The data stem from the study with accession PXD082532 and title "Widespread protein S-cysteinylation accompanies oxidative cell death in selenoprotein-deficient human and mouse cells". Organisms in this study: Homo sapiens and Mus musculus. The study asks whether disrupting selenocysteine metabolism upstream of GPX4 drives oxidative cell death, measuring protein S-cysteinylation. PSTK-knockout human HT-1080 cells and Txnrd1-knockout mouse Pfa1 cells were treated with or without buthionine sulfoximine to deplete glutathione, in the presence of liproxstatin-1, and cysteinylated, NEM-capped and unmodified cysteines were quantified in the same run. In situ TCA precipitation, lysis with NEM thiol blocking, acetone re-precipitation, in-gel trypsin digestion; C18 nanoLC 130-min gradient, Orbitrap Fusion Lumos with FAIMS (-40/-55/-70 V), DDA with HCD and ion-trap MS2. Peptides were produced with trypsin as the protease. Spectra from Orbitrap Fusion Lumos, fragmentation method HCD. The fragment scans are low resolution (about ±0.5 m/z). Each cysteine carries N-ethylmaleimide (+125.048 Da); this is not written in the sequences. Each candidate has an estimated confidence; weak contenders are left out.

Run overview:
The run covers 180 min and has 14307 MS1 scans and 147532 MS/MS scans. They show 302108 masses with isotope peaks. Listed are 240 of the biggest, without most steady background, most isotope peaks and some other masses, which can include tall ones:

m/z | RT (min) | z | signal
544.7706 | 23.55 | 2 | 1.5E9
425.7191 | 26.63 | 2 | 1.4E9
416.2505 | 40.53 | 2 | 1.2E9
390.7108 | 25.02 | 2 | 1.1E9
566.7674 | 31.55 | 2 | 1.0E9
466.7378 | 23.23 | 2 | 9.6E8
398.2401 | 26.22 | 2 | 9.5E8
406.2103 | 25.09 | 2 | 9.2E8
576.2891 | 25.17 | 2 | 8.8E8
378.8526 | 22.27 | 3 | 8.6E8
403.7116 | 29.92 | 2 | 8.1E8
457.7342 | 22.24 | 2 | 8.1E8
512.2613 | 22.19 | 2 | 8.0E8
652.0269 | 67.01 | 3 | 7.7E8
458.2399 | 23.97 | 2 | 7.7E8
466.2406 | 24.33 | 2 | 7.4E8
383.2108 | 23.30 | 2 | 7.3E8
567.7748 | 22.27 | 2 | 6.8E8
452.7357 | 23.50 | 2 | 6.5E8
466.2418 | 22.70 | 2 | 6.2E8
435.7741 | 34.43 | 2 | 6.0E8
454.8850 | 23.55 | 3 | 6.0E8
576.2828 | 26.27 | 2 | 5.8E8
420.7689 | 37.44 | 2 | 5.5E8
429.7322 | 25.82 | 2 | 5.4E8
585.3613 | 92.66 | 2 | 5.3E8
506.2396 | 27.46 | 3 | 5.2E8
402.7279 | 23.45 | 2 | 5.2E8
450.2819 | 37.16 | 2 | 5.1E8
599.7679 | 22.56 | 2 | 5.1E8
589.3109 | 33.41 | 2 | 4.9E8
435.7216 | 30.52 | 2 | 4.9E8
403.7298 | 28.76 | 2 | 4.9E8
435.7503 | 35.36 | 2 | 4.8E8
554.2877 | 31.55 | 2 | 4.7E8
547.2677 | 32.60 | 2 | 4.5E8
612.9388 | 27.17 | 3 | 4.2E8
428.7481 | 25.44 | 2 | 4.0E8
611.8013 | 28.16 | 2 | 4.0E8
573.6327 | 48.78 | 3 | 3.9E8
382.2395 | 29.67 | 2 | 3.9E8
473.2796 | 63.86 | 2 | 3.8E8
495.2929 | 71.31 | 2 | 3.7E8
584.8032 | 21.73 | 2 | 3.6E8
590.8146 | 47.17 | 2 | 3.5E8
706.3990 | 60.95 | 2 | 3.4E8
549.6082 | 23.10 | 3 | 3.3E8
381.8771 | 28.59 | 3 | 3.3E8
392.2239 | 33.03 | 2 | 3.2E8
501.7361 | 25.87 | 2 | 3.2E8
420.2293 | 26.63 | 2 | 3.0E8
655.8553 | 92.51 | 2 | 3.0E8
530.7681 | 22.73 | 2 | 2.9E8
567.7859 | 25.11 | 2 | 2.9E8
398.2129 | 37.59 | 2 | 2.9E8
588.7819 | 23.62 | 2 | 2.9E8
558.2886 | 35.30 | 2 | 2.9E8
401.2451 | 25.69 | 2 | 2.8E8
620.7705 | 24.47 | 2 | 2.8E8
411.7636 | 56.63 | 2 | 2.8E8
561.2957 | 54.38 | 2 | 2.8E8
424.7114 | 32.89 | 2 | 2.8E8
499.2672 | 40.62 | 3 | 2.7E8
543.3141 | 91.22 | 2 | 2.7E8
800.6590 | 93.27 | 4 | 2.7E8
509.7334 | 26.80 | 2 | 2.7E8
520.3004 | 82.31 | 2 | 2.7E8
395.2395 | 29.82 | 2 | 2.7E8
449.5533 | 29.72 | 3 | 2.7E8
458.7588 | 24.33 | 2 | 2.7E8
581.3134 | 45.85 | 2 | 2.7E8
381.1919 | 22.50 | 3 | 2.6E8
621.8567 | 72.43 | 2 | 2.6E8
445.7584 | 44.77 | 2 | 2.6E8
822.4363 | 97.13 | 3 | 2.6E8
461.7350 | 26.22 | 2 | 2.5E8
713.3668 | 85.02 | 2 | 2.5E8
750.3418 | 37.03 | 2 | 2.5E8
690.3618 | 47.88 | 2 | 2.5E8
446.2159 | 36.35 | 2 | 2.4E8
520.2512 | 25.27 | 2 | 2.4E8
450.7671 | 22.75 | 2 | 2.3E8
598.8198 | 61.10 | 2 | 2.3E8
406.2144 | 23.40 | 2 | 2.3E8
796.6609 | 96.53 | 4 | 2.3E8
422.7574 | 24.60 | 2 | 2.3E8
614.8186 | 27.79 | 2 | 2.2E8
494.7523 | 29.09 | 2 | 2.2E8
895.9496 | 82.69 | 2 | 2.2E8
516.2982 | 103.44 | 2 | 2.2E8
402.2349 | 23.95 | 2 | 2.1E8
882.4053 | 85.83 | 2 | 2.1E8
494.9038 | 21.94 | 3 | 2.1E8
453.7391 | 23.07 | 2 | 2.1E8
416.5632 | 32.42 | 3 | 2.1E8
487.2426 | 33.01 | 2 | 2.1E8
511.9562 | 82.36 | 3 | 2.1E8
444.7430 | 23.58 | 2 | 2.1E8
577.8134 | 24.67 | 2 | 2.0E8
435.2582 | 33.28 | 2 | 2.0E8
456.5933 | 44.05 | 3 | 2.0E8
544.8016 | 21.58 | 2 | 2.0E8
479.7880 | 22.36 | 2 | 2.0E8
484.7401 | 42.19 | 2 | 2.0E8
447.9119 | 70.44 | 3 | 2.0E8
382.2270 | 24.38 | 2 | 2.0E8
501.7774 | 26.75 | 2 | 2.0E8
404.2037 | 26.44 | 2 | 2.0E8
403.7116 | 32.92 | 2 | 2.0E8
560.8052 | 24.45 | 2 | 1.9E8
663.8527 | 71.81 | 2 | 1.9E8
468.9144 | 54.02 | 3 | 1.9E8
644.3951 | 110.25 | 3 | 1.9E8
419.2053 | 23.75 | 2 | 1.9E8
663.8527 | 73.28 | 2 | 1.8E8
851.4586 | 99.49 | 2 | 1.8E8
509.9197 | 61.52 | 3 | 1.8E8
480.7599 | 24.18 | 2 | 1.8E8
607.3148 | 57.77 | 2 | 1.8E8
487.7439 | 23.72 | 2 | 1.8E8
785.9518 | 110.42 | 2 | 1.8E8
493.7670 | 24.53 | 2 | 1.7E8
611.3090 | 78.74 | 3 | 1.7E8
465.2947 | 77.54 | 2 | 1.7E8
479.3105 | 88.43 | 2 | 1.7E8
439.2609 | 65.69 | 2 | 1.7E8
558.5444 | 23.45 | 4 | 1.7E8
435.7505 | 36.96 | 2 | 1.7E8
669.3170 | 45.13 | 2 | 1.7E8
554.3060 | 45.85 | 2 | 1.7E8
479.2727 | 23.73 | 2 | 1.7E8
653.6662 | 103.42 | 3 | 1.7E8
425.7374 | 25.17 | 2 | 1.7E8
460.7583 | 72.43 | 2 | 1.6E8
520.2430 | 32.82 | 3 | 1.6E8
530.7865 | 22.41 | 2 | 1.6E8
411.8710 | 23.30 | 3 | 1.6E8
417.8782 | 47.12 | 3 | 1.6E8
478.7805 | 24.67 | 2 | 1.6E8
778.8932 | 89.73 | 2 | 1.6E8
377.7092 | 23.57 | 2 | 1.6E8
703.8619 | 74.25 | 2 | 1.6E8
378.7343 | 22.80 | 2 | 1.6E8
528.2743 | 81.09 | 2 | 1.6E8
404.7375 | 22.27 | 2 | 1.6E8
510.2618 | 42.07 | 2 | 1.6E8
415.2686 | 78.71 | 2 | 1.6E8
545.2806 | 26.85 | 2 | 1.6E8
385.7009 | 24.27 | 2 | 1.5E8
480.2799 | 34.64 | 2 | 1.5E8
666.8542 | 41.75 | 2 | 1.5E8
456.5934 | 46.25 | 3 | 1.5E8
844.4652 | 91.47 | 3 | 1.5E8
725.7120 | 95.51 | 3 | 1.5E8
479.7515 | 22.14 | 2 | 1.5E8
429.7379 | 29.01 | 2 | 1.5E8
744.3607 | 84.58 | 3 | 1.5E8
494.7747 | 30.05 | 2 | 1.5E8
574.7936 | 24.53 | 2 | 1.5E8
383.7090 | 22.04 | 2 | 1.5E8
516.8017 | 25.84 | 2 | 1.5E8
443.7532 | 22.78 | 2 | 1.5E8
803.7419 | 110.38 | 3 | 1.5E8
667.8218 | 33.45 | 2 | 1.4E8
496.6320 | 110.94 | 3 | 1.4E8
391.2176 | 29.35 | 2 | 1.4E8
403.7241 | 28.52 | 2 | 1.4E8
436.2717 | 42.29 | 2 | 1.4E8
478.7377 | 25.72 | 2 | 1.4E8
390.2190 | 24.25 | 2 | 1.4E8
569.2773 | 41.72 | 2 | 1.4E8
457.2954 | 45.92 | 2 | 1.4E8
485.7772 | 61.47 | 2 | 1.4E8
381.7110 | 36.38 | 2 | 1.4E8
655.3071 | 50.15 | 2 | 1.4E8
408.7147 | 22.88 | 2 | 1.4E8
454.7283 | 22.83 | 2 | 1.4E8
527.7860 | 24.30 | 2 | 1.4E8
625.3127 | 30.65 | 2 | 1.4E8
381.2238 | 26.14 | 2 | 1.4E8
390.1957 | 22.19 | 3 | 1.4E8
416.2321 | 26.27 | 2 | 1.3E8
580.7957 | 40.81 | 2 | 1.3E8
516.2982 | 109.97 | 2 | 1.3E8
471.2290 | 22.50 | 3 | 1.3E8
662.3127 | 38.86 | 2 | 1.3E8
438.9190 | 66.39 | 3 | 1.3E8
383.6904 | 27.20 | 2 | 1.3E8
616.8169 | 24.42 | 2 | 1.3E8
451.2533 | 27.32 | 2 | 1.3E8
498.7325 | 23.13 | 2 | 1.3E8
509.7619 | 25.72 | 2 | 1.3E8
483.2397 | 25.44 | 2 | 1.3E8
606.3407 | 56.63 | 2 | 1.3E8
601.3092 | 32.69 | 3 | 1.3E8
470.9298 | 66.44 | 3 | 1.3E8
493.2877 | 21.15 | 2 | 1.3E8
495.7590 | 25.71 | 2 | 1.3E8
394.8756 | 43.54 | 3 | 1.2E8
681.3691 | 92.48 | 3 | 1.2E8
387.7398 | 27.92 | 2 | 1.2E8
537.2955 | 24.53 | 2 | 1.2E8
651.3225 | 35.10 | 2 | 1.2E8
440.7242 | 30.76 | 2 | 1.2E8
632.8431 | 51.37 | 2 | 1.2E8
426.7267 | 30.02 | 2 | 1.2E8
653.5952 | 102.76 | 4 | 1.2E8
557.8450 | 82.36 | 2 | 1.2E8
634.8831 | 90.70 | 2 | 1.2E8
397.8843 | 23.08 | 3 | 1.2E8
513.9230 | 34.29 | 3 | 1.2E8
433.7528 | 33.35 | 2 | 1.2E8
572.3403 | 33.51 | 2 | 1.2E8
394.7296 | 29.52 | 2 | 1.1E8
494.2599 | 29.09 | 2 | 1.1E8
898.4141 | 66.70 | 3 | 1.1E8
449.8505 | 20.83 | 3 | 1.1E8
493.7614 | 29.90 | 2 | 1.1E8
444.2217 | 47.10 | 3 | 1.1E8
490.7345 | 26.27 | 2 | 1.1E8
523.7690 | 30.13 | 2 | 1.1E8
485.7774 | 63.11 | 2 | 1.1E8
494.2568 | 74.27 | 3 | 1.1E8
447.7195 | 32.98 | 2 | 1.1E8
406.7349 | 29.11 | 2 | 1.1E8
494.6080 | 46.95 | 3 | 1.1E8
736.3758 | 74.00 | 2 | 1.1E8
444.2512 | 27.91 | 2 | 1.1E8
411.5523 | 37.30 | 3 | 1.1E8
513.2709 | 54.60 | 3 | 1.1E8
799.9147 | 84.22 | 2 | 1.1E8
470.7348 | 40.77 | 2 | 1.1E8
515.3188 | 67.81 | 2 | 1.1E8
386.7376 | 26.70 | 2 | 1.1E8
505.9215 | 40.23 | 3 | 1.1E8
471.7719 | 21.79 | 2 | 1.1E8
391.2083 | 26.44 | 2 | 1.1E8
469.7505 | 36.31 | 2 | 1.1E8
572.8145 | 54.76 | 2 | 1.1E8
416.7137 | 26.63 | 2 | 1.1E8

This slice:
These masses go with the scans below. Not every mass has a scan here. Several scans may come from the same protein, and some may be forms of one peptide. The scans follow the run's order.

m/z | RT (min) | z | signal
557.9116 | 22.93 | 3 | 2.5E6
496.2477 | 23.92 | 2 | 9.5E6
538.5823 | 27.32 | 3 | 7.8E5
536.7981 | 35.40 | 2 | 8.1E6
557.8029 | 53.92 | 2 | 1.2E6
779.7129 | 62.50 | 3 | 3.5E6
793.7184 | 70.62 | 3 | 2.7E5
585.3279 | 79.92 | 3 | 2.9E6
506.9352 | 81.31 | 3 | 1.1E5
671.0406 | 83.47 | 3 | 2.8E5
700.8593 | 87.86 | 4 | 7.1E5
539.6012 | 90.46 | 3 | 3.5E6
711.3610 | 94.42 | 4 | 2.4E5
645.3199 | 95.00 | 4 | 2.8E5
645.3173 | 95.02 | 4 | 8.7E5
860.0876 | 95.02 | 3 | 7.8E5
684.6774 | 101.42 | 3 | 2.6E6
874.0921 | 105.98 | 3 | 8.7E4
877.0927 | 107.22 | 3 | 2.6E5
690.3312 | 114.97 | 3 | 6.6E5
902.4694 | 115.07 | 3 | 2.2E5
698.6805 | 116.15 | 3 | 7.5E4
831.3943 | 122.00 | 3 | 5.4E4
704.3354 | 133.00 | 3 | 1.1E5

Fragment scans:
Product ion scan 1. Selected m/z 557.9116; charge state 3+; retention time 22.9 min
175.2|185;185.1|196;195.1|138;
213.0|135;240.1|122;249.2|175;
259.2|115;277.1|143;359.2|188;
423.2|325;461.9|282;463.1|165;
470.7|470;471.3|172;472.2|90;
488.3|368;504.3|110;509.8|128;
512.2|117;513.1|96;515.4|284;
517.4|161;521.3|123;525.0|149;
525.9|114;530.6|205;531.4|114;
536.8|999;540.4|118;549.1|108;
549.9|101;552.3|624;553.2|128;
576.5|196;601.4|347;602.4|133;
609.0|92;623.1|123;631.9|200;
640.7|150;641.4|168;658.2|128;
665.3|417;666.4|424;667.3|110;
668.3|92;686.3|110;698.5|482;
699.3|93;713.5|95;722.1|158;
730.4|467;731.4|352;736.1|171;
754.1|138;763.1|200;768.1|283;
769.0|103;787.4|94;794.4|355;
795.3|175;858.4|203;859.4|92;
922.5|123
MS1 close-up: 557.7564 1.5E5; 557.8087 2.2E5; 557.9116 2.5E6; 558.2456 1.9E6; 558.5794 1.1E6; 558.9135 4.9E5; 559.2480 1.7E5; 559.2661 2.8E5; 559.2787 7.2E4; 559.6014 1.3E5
Interpreted peaks: y1 at 175.2, y3 at 423.2, y4 at 552.3, y5 at 665.3, y6 at 794.4, y7 at 922.5, y7++ at 461.9, y9++ at 576.5, y11++ at 698.5, y12++ at 763.1, b2 at 277.1, b4 at 521.3, b8++ at 504.3, a2 at 249.2, y4 isotope at 553.2, y6 isotope at 795.3
Match: M[Oxidation]EDETQKELETM[Oxidation]R [99%]

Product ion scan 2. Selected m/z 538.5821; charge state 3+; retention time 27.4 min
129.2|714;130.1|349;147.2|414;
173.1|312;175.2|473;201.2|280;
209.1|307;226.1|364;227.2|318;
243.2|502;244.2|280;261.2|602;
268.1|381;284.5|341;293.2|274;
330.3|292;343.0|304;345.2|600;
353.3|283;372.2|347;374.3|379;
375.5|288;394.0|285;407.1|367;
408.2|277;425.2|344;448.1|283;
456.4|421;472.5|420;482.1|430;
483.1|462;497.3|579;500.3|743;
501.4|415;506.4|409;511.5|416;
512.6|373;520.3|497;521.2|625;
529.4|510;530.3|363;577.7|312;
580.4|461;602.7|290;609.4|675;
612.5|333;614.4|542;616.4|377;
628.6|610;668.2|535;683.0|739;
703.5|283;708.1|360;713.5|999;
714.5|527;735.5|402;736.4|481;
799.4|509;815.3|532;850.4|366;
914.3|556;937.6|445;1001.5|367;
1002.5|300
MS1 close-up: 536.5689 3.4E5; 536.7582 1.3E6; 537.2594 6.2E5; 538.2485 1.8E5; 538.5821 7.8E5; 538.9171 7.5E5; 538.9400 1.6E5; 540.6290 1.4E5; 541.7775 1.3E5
Interpreted peaks: y1 at 147.2, y2 at 261.2, y3 at 374.3, y4 at 521.2, y5 at 668.2, y6 at 799.4, y7 at 914.3, y8 at 1001.5, b3 at 372.2, b4 at 500.3, b7 at 815.3, b2 or y2-H2O at 243.2
Match: NKEQLSDMM[Oxidation]M[Oxidation]INK [85%]; alternatively NKEQLSDM[Oxidation]MM[Oxidation]INK [15%]

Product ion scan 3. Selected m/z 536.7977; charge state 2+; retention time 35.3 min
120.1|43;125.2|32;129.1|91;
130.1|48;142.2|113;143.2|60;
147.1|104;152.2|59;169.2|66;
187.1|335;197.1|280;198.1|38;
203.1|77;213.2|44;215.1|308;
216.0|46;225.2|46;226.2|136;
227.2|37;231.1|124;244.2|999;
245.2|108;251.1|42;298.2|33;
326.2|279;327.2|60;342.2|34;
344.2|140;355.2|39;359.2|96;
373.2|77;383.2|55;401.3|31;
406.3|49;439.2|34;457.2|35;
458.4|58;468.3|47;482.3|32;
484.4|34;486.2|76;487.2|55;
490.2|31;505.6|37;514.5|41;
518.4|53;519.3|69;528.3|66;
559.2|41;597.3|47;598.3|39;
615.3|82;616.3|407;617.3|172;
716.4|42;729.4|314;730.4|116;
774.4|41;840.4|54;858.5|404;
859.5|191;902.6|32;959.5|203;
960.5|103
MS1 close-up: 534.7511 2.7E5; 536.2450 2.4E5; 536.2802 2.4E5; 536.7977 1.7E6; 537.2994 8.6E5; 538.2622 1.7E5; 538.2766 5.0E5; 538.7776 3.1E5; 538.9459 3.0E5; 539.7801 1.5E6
Interpreted peaks: y1 at 147.1, y2 at 244.2, y3 at 359.2, y6 at 616.3, y7 at 729.4, y8 at 858.5, y9 at 959.5, b2 at 215.1, b3 at 344.2, b4 at 457.2, b6 at 615.3, y1-H2O at 129.1, y2-H2O at 226.2, y3-NH3 at 342.2, y8-H2O at 840.4, b2-H2O at 197.1, b3-H2O at 326.2, b4-H2O at 439.2, b6-H2O at 597.3, a2 at 187.1, y6 isotope at 617.3, y7 isotope at 730.4, y8 isotope at 859.5, y9 isotope at 960.5
Match: LTELGTVDPK [99%]

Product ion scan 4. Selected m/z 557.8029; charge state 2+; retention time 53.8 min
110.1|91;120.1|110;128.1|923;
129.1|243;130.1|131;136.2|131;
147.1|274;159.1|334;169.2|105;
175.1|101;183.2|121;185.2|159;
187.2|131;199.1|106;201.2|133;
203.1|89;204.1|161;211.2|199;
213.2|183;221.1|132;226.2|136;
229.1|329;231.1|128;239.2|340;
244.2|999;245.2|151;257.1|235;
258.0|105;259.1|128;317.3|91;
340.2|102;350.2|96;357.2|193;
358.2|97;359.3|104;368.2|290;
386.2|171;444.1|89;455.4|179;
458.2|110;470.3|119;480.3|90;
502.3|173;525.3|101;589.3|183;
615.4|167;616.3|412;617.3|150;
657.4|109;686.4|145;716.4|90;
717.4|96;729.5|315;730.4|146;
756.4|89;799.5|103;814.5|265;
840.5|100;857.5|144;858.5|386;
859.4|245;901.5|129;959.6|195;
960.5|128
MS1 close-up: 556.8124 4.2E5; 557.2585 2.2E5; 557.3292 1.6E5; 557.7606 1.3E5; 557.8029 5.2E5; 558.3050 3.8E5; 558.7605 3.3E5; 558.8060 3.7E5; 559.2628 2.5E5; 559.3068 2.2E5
Compared with scan 3, this peptide measures about 42.01 Da heavier. Shared peaks include that scan's y1, y2, y3, y6, y7, y8 and y9. Shifted by that mass: scan 3's b2 to 257.1, b3 to 386.2, b6 to 657.4.
Interpreted peaks: y1 at 147.1, y2 at 244.2, y3 at 359.3, y4 at 458.2, y6 at 616.3, y7 at 729.5, y8 at 858.5, y9 at 959.6, y9++ at 480.3, b2 at 257.1, b3 at 386.2, b6 at 657.4, b7 at 756.4, y2-H2O at 226.2, y8-H2O at 840.5, b2-H2O at 239.2, b3-H2O at 368.2, a1 at 128.1, a2 at 229.1, y6 isotope at 617.3, y7 isotope at 730.4, y8 isotope at 859.4, y9 isotope at 960.5
Match: [Acetyl]-LTELGTVDPK [85%]; alternatively none of these [15%]

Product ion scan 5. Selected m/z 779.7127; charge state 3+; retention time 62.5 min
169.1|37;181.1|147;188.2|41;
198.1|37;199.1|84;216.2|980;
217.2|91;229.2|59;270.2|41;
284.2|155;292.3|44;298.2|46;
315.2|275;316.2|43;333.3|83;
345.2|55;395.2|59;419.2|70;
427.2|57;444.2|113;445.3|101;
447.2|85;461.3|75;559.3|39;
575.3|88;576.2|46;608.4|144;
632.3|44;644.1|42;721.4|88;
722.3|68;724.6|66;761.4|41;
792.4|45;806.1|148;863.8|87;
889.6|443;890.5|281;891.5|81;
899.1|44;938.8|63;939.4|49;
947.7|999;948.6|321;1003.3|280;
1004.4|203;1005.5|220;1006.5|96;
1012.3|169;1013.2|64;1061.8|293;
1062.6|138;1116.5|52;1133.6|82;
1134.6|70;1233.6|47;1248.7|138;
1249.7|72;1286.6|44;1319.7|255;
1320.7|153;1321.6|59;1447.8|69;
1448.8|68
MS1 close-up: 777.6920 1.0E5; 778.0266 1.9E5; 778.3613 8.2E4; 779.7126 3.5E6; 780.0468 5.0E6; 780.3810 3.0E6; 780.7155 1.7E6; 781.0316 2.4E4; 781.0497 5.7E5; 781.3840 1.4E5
Interpreted peaks: y3 at 333.3, y4 at 461.3, y5 at 608.4, y6 at 721.4, y7 at 792.4, y8 at 889.6, y10 at 1133.6, y11 at 1248.7, y12 at 1319.7, y13 at 1447.8, y13++ at 724.6, y14++ at 806.1, y15++ at 863.8, y16++ at 899.1, y17++ at 947.7, y18++ at 1012.3, y19++ at 1061.8, b2 at 216.2, b3 at 315.2, b4 at 444.2, y2-NH3 at 229.2, b2-H2O at 198.1, b2-NH3 at 199.1, b3-NH3 at 298.2, b4-NH3 at 427.2, a2 at 188.2, b18++ or y18-H2O++ at 1003.3, y10 isotope at 1134.6, y11 isotope at 1249.7, y12 isotope at 1320.7
Match: SQVEPADYKADEDPALFQSVK [99%]

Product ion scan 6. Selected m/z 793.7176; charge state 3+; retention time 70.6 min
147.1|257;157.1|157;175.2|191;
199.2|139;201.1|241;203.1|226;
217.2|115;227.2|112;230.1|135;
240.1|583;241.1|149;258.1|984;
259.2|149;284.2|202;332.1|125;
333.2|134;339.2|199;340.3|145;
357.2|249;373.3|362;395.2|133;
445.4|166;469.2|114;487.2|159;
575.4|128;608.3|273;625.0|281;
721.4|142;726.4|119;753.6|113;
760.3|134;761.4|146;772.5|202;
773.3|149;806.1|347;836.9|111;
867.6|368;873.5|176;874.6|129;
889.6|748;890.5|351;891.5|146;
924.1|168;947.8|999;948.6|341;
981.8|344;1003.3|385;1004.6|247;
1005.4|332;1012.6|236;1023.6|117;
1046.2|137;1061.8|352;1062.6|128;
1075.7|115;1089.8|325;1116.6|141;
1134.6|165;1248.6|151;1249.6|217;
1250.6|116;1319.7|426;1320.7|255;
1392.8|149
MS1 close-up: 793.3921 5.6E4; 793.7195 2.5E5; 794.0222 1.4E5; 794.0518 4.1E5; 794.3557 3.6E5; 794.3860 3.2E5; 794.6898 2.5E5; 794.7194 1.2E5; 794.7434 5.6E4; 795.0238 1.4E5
Against scan 5, the neutral mass is about 42.01 Da heavier. Shared peaks include that scan's y5, y6, y8, y11, y12, y14++, y17++ and y19++. Moved by the same mass: that scan's b2 to 258.1, b3 to 357.2.
Interpreted peaks: y1 at 147.1, y3 at 333.2, y5 at 608.3, y6 at 721.4, y8 at 889.6, y8++ at 445.4, y9 at 1004.6, y11 at 1248.6, y11++ at 625.0, y12 at 1319.7, y14++ at 806.1, y17++ at 947.8, y19++ at 1061.8, b2 at 258.1, b3 at 357.2, b2-H2O at 240.1, b3-H2O at 339.2, b4-NH3 at 469.2, a2 at 230.1, y10-NH3 or y20-H2O++ at 1116.6, y8 isotope at 890.5, y12 isotope at 1320.7
Match: [Acetyl]-SQVEPADYKADEDPALFQSVK [65%]; alternatively none of these [35%]

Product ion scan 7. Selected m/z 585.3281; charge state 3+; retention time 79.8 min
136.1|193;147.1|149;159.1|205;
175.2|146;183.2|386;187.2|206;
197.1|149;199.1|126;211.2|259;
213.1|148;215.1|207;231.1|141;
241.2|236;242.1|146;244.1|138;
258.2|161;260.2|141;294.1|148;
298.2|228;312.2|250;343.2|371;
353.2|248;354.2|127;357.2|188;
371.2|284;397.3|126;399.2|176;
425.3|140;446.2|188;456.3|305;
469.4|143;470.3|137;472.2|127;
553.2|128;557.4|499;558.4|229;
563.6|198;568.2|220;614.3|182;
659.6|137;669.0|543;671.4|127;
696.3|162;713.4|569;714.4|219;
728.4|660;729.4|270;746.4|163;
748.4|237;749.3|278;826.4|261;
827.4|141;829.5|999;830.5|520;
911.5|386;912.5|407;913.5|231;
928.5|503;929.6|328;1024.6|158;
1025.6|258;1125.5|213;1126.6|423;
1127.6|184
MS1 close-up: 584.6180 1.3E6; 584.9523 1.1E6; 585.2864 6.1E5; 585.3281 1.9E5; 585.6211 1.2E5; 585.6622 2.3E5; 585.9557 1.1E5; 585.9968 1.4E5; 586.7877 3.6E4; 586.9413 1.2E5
Interpreted peaks: y1 at 147.1, y2 at 260.2, y5 at 557.4, y6 at 671.4, y7 at 728.4, y8 at 829.5, y9 at 928.5, b2 at 215.1, b3 at 343.2, b4 at 456.3, b6 at 713.4, b7 at 826.4, b2-H2O at 197.1, b6-NH3 at 696.3, a2 at 187.2, y5 isotope at 558.4, b6 isotope at 714.4, y7 isotope at 729.4, b7 isotope at 827.4, y8 isotope at 830.5, y9 isotope at 929.6
Match: VDQIQEIVTGNPTVIK [99%]

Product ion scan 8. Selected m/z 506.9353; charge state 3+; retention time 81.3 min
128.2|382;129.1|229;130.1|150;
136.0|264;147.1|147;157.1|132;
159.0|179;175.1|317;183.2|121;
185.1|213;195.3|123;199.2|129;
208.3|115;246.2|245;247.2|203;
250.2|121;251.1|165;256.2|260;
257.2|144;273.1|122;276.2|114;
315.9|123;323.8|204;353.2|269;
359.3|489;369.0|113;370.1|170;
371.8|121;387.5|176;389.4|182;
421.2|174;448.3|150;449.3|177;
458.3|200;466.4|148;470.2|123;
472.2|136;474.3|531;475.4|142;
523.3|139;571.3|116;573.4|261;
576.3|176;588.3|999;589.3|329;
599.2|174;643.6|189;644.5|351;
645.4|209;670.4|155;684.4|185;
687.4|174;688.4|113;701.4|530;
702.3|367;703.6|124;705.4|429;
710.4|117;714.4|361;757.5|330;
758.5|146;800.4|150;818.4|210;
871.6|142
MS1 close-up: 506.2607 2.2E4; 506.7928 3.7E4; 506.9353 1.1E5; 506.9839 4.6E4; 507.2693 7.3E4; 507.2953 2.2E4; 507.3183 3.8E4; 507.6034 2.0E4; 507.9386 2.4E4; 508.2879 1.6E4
Interpreted peaks: y1 at 175.1, y2 at 246.2, y3 at 359.3, y4 at 474.3, y5 at 588.3, y6 at 701.4, b1 at 157.1, b3 at 448.3, b4 at 576.3, b5 at 705.4, b5++ at 353.2, b6 at 818.4, b7++ at 466.4, b8++ at 523.3, y5-NH3 at 571.3, b5-H2O at 687.4, b6-H2O at 800.4, Imm-Y at 136.0, y4 isotope at 475.4, y5 isotope at 589.3
Match: [Acetyl]-NKYQELINDIAR [85%]; alternatively none of these [15%]

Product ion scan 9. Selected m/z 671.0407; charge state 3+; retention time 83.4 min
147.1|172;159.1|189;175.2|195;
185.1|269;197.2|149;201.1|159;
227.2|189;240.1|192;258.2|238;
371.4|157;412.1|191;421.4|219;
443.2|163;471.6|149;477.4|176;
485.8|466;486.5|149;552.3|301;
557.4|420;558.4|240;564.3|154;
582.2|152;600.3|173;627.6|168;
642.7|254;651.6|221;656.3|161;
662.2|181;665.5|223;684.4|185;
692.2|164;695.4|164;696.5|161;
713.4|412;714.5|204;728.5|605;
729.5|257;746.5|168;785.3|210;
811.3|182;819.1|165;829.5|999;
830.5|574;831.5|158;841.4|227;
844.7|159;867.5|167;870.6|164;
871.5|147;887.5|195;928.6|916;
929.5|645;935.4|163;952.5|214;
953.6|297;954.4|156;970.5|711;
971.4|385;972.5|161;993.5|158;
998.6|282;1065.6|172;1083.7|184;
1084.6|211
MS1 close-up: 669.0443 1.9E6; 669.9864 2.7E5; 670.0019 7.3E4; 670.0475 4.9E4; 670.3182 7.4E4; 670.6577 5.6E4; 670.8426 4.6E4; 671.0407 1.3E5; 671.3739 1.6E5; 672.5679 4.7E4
Compared with scan 7, this peptide measures about 257.14 Da heavier. Recurring here: that scan's y1, y5, y7, y8 and y9. Moved by the same mass: scan 7's b3 to 600.3 (b5 here), b4 to 713.4 (b6 here), b6 to 970.5 (b8 here), b7 to 1083.7 (b9 here).
Interpreted peaks: y1 at 147.1, y5 at 557.4, y7 at 728.5, y8 at 829.5, y9 at 928.6, b2 at 258.2, b5 at 600.3, b6 at 713.4, b7 at 841.4, b7++ at 421.4, b8 at 970.5, b8++ at 485.8, b9 at 1083.7, b11++ at 642.7, b2-H2O at 240.1, b6-H2O at 695.4, b8-H2O at 952.5, b16-H2O++ at 867.5, b6 isotope at 714.5, y7 isotope at 729.5, y8 isotope at 830.5, y9 isotope at 929.5, b8 isotope at 971.4
Match: [Acetyl]-SKVDQIQEIVTGNPTVIK [80%]; alternatively none of these [20%]

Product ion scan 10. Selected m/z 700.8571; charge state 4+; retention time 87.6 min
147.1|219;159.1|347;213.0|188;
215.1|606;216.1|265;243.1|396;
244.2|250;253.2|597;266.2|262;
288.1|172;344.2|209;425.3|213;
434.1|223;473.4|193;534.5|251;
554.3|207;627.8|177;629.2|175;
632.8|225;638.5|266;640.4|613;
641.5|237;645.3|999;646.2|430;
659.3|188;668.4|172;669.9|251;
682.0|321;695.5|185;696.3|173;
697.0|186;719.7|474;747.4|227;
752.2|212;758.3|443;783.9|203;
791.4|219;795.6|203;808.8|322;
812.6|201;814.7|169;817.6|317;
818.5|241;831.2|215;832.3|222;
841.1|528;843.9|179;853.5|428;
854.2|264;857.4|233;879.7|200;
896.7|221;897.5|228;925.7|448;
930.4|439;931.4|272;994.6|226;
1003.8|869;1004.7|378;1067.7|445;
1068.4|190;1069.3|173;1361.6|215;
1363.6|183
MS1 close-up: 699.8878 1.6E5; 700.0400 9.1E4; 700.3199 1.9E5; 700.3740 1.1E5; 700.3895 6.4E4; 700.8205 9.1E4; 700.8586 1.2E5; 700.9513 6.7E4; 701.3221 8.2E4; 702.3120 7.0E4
Interpreted peaks: y1 at 147.1, y3 at 434.1, y5 at 645.3, y8 at 930.4, y9++ at 534.5, y14++ at 812.6, y15++ at 841.1, y16++ at 897.5, y18++ at 1003.8, y22+++ at 853.5, y23+++ at 896.7, b2 at 243.1, b3 at 344.2, b19+++ at 719.7, y18-H2O++ at 994.6, a2 at 215.1, y19++ or y9 at 1067.7, Imm-W at 159.1, y5 isotope at 646.2, y8 isotope at 931.4
Match: IETWHKPDLGTLENVHGLDPNTWK [99%]

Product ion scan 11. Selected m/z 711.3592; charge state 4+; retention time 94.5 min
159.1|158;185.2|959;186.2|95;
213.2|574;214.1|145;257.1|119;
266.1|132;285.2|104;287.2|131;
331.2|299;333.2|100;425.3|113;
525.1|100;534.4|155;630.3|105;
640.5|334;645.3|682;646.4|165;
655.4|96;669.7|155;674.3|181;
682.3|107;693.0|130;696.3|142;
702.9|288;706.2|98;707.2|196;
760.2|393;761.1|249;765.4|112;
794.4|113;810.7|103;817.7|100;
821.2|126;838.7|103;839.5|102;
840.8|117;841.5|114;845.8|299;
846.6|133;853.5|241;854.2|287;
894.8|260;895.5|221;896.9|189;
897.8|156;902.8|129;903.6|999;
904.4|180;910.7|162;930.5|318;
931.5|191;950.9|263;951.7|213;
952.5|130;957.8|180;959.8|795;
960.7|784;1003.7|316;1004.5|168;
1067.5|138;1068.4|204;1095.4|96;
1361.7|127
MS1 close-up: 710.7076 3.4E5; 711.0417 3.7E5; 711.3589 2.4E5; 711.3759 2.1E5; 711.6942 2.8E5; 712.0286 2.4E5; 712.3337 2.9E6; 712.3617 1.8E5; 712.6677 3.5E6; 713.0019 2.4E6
Relative to scan 10, this peptide measures about 42.01 Da heavier. The peaks in common include that scan's y5, y8, y9++, y15++ and y18++. Moved by the same mass: that scan's b2 to 285.2.
Interpreted peaks: y2 at 333.2, y5 at 645.3, y6 at 760.2, y8 at 930.5, y9 at 1067.5, y9++ at 534.4, y15++ at 840.8, y18++ at 1003.7, b2 at 285.2, a2 at 257.1, parent-H2O++++ at 707.2, Imm-W at 159.1, y5 isotope at 646.4, y6 isotope at 761.1, y8 isotope at 931.5
Match: [Acetyl]-IETWHKPDLGTLENVHGLDPNTWK [75%]; alternatively none of these [25%]

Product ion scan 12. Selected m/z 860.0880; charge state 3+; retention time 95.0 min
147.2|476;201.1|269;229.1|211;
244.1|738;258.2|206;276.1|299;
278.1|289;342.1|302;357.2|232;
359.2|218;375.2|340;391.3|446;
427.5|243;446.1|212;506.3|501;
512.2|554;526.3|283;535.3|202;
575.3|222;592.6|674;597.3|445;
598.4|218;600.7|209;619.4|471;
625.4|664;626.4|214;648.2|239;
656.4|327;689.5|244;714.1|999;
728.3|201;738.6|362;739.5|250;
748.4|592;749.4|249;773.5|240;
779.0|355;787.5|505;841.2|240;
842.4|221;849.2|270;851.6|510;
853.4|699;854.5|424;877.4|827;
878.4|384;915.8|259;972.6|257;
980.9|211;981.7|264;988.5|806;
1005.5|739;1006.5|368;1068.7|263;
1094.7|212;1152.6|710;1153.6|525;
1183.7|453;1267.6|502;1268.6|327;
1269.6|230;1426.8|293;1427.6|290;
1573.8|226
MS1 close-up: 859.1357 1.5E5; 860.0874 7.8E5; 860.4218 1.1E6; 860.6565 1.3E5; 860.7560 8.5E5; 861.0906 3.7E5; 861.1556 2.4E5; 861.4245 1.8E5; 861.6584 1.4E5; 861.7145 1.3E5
Interpreted peaks: y1 at 147.2, y2 at 278.1, y3 at 391.3, y4 at 506.3, y5 at 619.4, y6 at 748.4, y7 at 877.4, y8 at 1005.5, y9 at 1152.6, y10 at 1267.6, b2 at 276.1, b3 at 375.2, b4 at 512.2, b5 at 625.4, b6 at 738.6, b7++ at 427.5, b8 at 981.7, b9 at 1068.7, b9++ at 535.3, b10 at 1183.7, b10++ at 592.6, b11++ at 656.4, b12 at 1426.8, b12++ at 714.1, b13 at 1573.8, b13++ at 787.5, b14++ at 851.6, b16++ at 980.9, b18++ at 1094.7, y11-H2O++ at 689.5, b2-H2O at 258.2, b3-H2O at 357.2, b5 isotope at 626.4, y6 isotope at 749.4, y7 isotope at 878.4, y8 isotope at 1006.5, y9 isotope at 1153.6, y10 isotope at 1268.6, b12 isotope at 1427.6
Match: KFVHLLDQSDQDFQEELDLMK [99%]

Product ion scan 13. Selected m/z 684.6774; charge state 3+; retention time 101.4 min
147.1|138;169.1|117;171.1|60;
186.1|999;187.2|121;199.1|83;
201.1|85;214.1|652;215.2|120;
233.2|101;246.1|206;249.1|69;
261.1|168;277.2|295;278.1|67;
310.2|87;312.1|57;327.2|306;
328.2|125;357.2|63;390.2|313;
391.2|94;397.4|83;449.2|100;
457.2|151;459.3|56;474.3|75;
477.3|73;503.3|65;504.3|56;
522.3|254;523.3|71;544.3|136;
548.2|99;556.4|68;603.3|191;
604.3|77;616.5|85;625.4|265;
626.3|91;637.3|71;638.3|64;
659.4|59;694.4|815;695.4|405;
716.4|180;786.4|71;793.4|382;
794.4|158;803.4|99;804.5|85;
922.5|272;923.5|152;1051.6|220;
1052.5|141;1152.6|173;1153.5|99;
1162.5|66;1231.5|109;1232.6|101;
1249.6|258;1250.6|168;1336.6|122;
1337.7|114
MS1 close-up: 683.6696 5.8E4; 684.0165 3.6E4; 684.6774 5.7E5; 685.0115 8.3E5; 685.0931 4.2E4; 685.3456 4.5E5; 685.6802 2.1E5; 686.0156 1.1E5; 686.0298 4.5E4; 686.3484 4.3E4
Interpreted peaks: y1 at 147.1, y2 at 246.1, y4 at 522.3, y5 at 637.3, y6 at 694.4, y7 at 793.4, y7++ at 397.4, y8 at 922.5, y9 at 1051.6, y10 at 1152.6, y11 at 1249.6, y11++ at 625.4, y12 at 1336.6, b2 at 214.1, b3 at 327.2, b4 at 474.3, b5 at 603.3, b6 at 716.4, b7 at 803.4, y3-H2O at 357.2, y11-H2O++ at 616.5, b3-NH3 at 310.2, b4-NH3 at 457.2, b7-NH3 at 786.4, a2 at 186.1, y4 isotope at 523.3, b5 isotope at 604.3, y6 isotope at 695.4, y7 isotope at 794.4, y8 isotope at 923.5, y9 isotope at 1052.5, y10 isotope at 1153.5, y11 isotope at 1250.6, y12 isotope at 1337.7
Match: NVIFEISPTEEVGDFEVK [99%]

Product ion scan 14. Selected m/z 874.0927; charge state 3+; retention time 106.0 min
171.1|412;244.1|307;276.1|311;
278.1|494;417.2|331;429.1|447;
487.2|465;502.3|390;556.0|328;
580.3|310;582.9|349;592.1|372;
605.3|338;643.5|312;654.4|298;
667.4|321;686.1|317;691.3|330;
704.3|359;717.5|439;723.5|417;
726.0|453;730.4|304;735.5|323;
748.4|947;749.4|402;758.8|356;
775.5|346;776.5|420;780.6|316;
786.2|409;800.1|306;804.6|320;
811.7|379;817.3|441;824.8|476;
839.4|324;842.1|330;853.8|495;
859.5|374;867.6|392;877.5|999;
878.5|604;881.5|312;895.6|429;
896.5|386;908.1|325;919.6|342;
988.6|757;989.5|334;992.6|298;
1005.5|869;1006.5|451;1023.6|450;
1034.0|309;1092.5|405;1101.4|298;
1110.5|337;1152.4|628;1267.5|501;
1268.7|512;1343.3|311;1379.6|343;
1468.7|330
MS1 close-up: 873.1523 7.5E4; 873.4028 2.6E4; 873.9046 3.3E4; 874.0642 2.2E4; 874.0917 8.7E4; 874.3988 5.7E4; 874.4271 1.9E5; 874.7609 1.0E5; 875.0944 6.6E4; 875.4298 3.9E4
Compared with scan 12, the neutral mass is about 42.01 Da heavier. The peaks in common include scan 12's y2, y6, y7, y8 and y10. Moved by the same mass: that scan's b3 to 417.2, b5 to 667.4, b6 to 780.6, b8 to 1023.6, b9 to 1110.5.
Interpreted peaks: y2 at 278.1, y6 at 748.4, y7 at 877.5, y8 at 1005.5, y10 at 1267.5, y17++ at 1034.0, b1 at 171.1, b3 at 417.2, b5 at 667.4, b6 at 780.6, b7 at 895.6, b8 at 1023.6, b9 at 1110.5, b9++ at 556.0, b12 at 1468.7, b16-H2O++ at 992.6, y9 or y19++ at 1152.4, y6 isotope at 749.4, y7 isotope at 878.5, y8 isotope at 1006.5
Match: [Acetyl]-KFVHLLDQSDQDFQEELDLMK [75%]; alternatively K[Acetyl]FVHLLDQSDQDFQEELDLMK [15%]

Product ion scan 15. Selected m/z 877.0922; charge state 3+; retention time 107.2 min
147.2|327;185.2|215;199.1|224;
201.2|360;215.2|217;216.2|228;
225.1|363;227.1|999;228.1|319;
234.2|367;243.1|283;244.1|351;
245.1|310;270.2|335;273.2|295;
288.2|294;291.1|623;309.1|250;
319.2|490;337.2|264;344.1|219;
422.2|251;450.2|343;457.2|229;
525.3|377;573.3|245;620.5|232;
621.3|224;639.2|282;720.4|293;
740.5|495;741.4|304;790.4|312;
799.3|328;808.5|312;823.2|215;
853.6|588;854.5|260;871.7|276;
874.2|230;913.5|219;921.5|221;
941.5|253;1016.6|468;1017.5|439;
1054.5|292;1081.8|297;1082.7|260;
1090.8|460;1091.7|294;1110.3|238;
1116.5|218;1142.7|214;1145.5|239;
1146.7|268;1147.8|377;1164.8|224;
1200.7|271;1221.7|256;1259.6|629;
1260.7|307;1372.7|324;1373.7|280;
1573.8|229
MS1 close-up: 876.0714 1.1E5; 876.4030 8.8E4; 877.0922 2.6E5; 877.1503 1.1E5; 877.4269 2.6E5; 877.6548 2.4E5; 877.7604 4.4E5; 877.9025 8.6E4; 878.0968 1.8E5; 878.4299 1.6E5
Interpreted peaks: y1 at 147.2, y4 at 525.3, y6 at 740.5, y7 at 853.6, y8 at 1016.6, y9 at 1145.5, y10 at 1259.6, y11 at 1372.7, y19++ at 1090.8, b2 at 337.2, b3 at 450.2, y19-H2O++ at 1081.8, b2-H2O at 319.2, b11-H2O++ at 620.5, a2 at 309.1, a3 at 422.2, a10 at 1116.5, y6 isotope at 741.4, y7 isotope at 854.5, y10 isotope at 1260.7, y11 isotope at 1373.7
Match: [Acetyl]-M[Oxidation]FLGDNAHLSIINEYLSQSYQK [35%]; alternatively none of these [65%]

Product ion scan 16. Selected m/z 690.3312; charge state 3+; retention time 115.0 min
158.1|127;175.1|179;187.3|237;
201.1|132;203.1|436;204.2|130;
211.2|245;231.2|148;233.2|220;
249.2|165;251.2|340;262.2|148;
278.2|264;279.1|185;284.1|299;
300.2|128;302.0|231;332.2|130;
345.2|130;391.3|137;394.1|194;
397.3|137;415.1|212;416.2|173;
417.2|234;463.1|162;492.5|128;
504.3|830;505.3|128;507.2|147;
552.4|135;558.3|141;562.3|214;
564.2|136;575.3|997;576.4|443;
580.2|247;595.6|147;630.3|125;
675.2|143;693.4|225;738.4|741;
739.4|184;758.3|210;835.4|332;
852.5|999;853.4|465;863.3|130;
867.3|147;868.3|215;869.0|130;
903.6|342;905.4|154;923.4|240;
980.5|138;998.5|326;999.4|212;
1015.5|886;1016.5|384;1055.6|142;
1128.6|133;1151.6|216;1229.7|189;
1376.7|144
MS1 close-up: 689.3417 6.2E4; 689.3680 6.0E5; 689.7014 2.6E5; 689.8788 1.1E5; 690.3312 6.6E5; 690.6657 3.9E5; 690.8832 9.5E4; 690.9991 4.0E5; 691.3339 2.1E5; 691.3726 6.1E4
Interpreted peaks: y1 at 175.1, y3 at 417.2, y4 at 504.3, y5 at 575.3, y6 at 738.4, y7 at 852.5, y8 at 1015.5, y9 at 1128.6, y10 at 1229.7, y11 at 1376.7, b3 at 394.1, b5 at 580.2, b6 at 693.4, y1-NH3 at 158.1, y5-NH3 at 558.3, y7-NH3 at 835.4, y8-NH3 at 998.5, b5-H2O at 562.3, a2 at 251.2, y4 isotope at 505.3, y5 isotope at 576.4, y6 isotope at 739.4, y7 isotope at 853.4, y8-NH3 isotope at 999.4, y8 isotope at 1016.5
Match: FMDSVIFTLYNYASNQR [99%]

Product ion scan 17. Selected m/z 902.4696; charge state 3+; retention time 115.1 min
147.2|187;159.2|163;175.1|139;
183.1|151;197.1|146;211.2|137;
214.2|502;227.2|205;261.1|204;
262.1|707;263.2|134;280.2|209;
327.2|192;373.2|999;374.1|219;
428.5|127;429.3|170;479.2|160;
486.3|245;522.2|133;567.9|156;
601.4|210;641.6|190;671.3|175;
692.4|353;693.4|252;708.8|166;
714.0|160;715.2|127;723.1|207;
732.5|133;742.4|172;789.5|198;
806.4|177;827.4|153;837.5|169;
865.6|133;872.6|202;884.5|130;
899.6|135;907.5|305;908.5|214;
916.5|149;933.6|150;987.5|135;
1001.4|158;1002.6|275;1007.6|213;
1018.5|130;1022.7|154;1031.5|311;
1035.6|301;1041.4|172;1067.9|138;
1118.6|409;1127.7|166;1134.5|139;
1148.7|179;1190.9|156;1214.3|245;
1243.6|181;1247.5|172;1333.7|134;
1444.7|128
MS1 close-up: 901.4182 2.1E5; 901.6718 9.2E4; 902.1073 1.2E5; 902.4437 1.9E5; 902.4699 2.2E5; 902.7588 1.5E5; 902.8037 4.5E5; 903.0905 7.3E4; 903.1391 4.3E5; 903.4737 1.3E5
Interpreted peaks: y1 at 147.2, y6 at 692.4, y7 at 806.4, y8 at 907.5, y9 at 1035.6, y10 at 1148.7, b2 at 280.2, b3++ at 197.1, b4 at 522.2, b7 at 884.5, b9 at 1134.5, b9++ at 567.9, b10++ at 641.6, b11 at 1444.7, b11++ at 723.1, b16++ at 1007.6, y7-NH3 at 789.5, b11-H2O++ at 714.0, b4++ or b2-H2O at 262.1, y8 isotope at 908.5
Match: EKLEAYQHLFYLLQTNPTYLAK plus a sodium ion in place of a proton (+21.982 Da), site not determined [90%]

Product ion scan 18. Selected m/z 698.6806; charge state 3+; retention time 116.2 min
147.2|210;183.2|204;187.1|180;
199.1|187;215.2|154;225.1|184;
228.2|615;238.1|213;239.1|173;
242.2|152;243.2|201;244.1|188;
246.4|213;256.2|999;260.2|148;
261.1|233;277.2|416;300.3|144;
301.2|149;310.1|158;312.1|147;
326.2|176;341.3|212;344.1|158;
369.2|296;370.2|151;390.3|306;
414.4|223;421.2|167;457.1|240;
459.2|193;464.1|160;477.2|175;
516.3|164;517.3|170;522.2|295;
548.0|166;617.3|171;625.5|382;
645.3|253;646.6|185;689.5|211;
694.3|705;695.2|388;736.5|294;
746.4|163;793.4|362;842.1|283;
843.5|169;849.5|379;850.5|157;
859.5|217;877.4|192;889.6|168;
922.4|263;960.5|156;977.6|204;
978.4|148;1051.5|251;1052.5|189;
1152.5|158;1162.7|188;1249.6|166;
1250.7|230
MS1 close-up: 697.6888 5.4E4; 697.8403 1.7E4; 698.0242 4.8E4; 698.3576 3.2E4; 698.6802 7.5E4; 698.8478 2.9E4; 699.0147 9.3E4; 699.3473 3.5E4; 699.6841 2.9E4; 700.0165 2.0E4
Relative to scan 13, the neutral mass is about 42.01 Da heavier. Shared peaks include that scan's y4, y6, y7, y8, y9, y10, y11 and y11++. Shifted by that mass: that scan's b2 to 256.2, b3 to 369.2, b4 to 516.3, b5 to 645.3.
Interpreted peaks: y1 at 147.2, y4 at 522.2, y6 at 694.3, y7 at 793.4, y8 at 922.4, y9 at 1051.5, y10 at 1152.5, y11 at 1249.6, y11++ at 625.5, b2 at 256.2, b3 at 369.2, b4 at 516.3, b5 at 645.3, b2-H2O at 238.1, a3 at 341.3, y2-H2O or a2 at 228.2, y6 isotope at 695.2, y9 isotope at 1052.5
Match: [Acetyl]-NVIFEISPTEEVGDFEVK [80%]; alternatively none of these [20%]

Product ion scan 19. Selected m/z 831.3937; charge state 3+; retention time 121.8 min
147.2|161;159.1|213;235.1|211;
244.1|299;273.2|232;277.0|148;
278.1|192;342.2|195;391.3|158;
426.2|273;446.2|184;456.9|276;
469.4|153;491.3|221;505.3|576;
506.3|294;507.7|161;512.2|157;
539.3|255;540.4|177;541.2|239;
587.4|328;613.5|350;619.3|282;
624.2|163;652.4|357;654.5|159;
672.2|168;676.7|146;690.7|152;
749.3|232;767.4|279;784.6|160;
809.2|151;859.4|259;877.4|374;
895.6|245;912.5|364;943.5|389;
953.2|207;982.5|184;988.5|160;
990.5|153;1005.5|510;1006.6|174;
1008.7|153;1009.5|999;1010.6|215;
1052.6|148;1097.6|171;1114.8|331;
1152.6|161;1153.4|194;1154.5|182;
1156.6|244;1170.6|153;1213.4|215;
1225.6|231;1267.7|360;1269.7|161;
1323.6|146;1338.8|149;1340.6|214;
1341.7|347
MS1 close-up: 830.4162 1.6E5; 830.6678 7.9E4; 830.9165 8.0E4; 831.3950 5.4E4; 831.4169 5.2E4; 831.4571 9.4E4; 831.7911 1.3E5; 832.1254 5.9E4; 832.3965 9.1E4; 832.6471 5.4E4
Interpreted peaks: y1 at 147.2, y2 at 278.1, y3 at 391.3, y4 at 506.3, y5 at 619.3, y7 at 877.4, y8 at 1005.5, y9 at 1152.6, y10 at 1267.7, b3 at 426.2, b4 at 539.3, b5 at 652.4, b6 at 767.4, b7 at 895.6, b8 at 982.5, b9 at 1097.6, b10 at 1225.6, b10++ at 613.5, b11 at 1340.6, y8-NH3 at 988.5, y8 isotope at 1006.6
Match: [Acetyl]-FVHLLDQSDQDFQEELDLMK [40%]; alternatively none of these [60%]

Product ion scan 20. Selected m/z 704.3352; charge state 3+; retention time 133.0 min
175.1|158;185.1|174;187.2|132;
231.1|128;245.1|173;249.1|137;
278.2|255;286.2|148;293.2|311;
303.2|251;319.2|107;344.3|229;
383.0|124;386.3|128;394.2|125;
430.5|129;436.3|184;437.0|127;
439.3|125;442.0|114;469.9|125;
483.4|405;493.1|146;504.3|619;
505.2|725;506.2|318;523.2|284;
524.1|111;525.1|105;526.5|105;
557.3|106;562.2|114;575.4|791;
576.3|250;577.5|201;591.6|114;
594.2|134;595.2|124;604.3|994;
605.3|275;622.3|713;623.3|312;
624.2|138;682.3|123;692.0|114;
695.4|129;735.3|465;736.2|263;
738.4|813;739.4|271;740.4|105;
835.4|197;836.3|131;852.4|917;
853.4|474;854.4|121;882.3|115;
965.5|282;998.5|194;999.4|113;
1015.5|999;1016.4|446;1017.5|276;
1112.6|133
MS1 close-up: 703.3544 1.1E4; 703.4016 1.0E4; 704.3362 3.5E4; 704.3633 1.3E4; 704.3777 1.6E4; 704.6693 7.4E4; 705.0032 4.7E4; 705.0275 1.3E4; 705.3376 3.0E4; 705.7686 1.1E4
Relative to scan 16, this peptide measures about 42.01 Da heavier. Shared peaks include that scan's y1, y4, y5, y6, y7 and y8. Moved by the same mass: that scan's b3 to 436.3, b5 to 622.3, b6 to 735.3.
Interpreted peaks: y1 at 175.1, y2 at 303.2, y4 at 504.3, y5 at 575.4, y6 at 738.4, y7 at 852.4, y8 at 1015.5, b3 at 436.3, b4 at 523.2, b5 at 622.3, b6 at 735.3, y2-NH3 at 286.2, y5-H2O at 557.3, y7-NH3 at 835.4, b4-H2O at 505.2, b5-H2O at 604.3, b8-H2O at 965.5, b8-H2O++ at 483.4, a2 at 293.2, a5 at 594.2, b4-H2O isotope at 506.2, b4 isotope at 524.1, y5 isotope at 576.3, b5-H2O isotope at 605.3, b5 isotope at 623.3, b6 isotope at 736.2, y6 isotope at 739.4, y7-NH3 isotope at 836.3, y7 isotope at 853.4, y8 isotope at 1016.4
Match: [Delta:H(2)C(2)]-FM[Oxidation]DSVIFTLYNYASNQR [85%]; alternatively none of these [15%]

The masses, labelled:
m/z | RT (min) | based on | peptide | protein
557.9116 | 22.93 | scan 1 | M[Oxidation]EDETQKELETM[Oxidation]R | PITPNB
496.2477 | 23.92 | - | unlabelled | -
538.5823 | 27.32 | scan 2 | NKEQLSDMM[Oxidation]M[Oxidation]INK (site uncertain) | IQGAP1
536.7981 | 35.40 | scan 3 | LTELGTVDPK | IQGAP1
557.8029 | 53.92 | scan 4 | [Acetyl]-LTELGTVDPK | IQGAP1
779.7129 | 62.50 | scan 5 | SQVEPADYKADEDPALFQSVK | PITPNB
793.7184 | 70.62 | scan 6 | [Acetyl]-SQVEPADYKADEDPALFQSVK (uncertain) | PITPNB, if the peptide is right
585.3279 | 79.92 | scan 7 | VDQIQEIVTGNPTVIK | IQGAP1
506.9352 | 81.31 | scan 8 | [Acetyl]-NKYQELINDIAR | IQGAP1
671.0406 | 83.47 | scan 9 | [Acetyl]-SKVDQIQEIVTGNPTVIK (uncertain) | IQGAP1, if the peptide is right
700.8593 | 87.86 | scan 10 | IETWHKPDLGTLENVHGLDPNTWK | PITPNB
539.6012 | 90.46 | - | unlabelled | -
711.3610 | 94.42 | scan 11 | [Acetyl]-IETWHKPDLGTLENVHGLDPNTWK (uncertain) | PITPNB, if the peptide is right
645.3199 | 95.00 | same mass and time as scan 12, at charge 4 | KFVHLLDQSDQDFQEELDLMK | IQGAP1
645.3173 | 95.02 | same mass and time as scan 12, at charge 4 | KFVHLLDQSDQDFQEELDLMK | IQGAP1
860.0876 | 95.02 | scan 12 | KFVHLLDQSDQDFQEELDLMK | IQGAP1
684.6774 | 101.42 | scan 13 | NVIFEISPTEEVGDFEVK | IQGAP1
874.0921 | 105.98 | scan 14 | [Acetyl]-KFVHLLDQSDQDFQEELDLMK (site uncertain) | IQGAP1
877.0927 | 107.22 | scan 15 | [Acetyl]-M[Oxidation]FLGDNAHLSIINEYLSQSYQK (only a guess) | IQGAP1, if the peptide is right
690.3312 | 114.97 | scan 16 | FMDSVIFTLYNYASNQR | IQGAP1
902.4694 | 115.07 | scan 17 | EKLEAYQHLFYLLQTNPTYLAK with a sodium ion in place of a proton (+21.982 Da); the site is not settled | IQGAP1
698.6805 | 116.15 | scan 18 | [Acetyl]-NVIFEISPTEEVGDFEVK (uncertain) | IQGAP1, if the peptide is right
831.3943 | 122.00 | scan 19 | [Acetyl]-FVHLLDQSDQDFQEELDLMK (only a guess) | IQGAP1, if the peptide is right
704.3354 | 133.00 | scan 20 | [Delta:H(2)C(2)]-FM[Oxidation]DSVIFTLYNYASNQR | IQGAP1

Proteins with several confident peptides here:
- Scans 1, 5 and 10: 3 peptides of Phosphatidylinositol transfer protein beta isoform (PITPNB, P48739, Homo sapiens). These scans cover residues 111-134, 147-167 and 246-258 of its 271 residues. Scans 6 and 11 may belong here too.
- Scans 2, 3, 4, 7, 8, 12, 13, 14, 16, 17 and 20: 8 peptides of Ras GTPase-activating-like protein IQGAP1 (IQGAP1, P46940, Homo sapiens). These scans cover residues 871-891, 941-953, 967-988, 1001-1017, 1038-1053, 1466-1487 and 1587-1604 of its 1657 residues. Scans 9, 15, 18 and 19 may belong here too.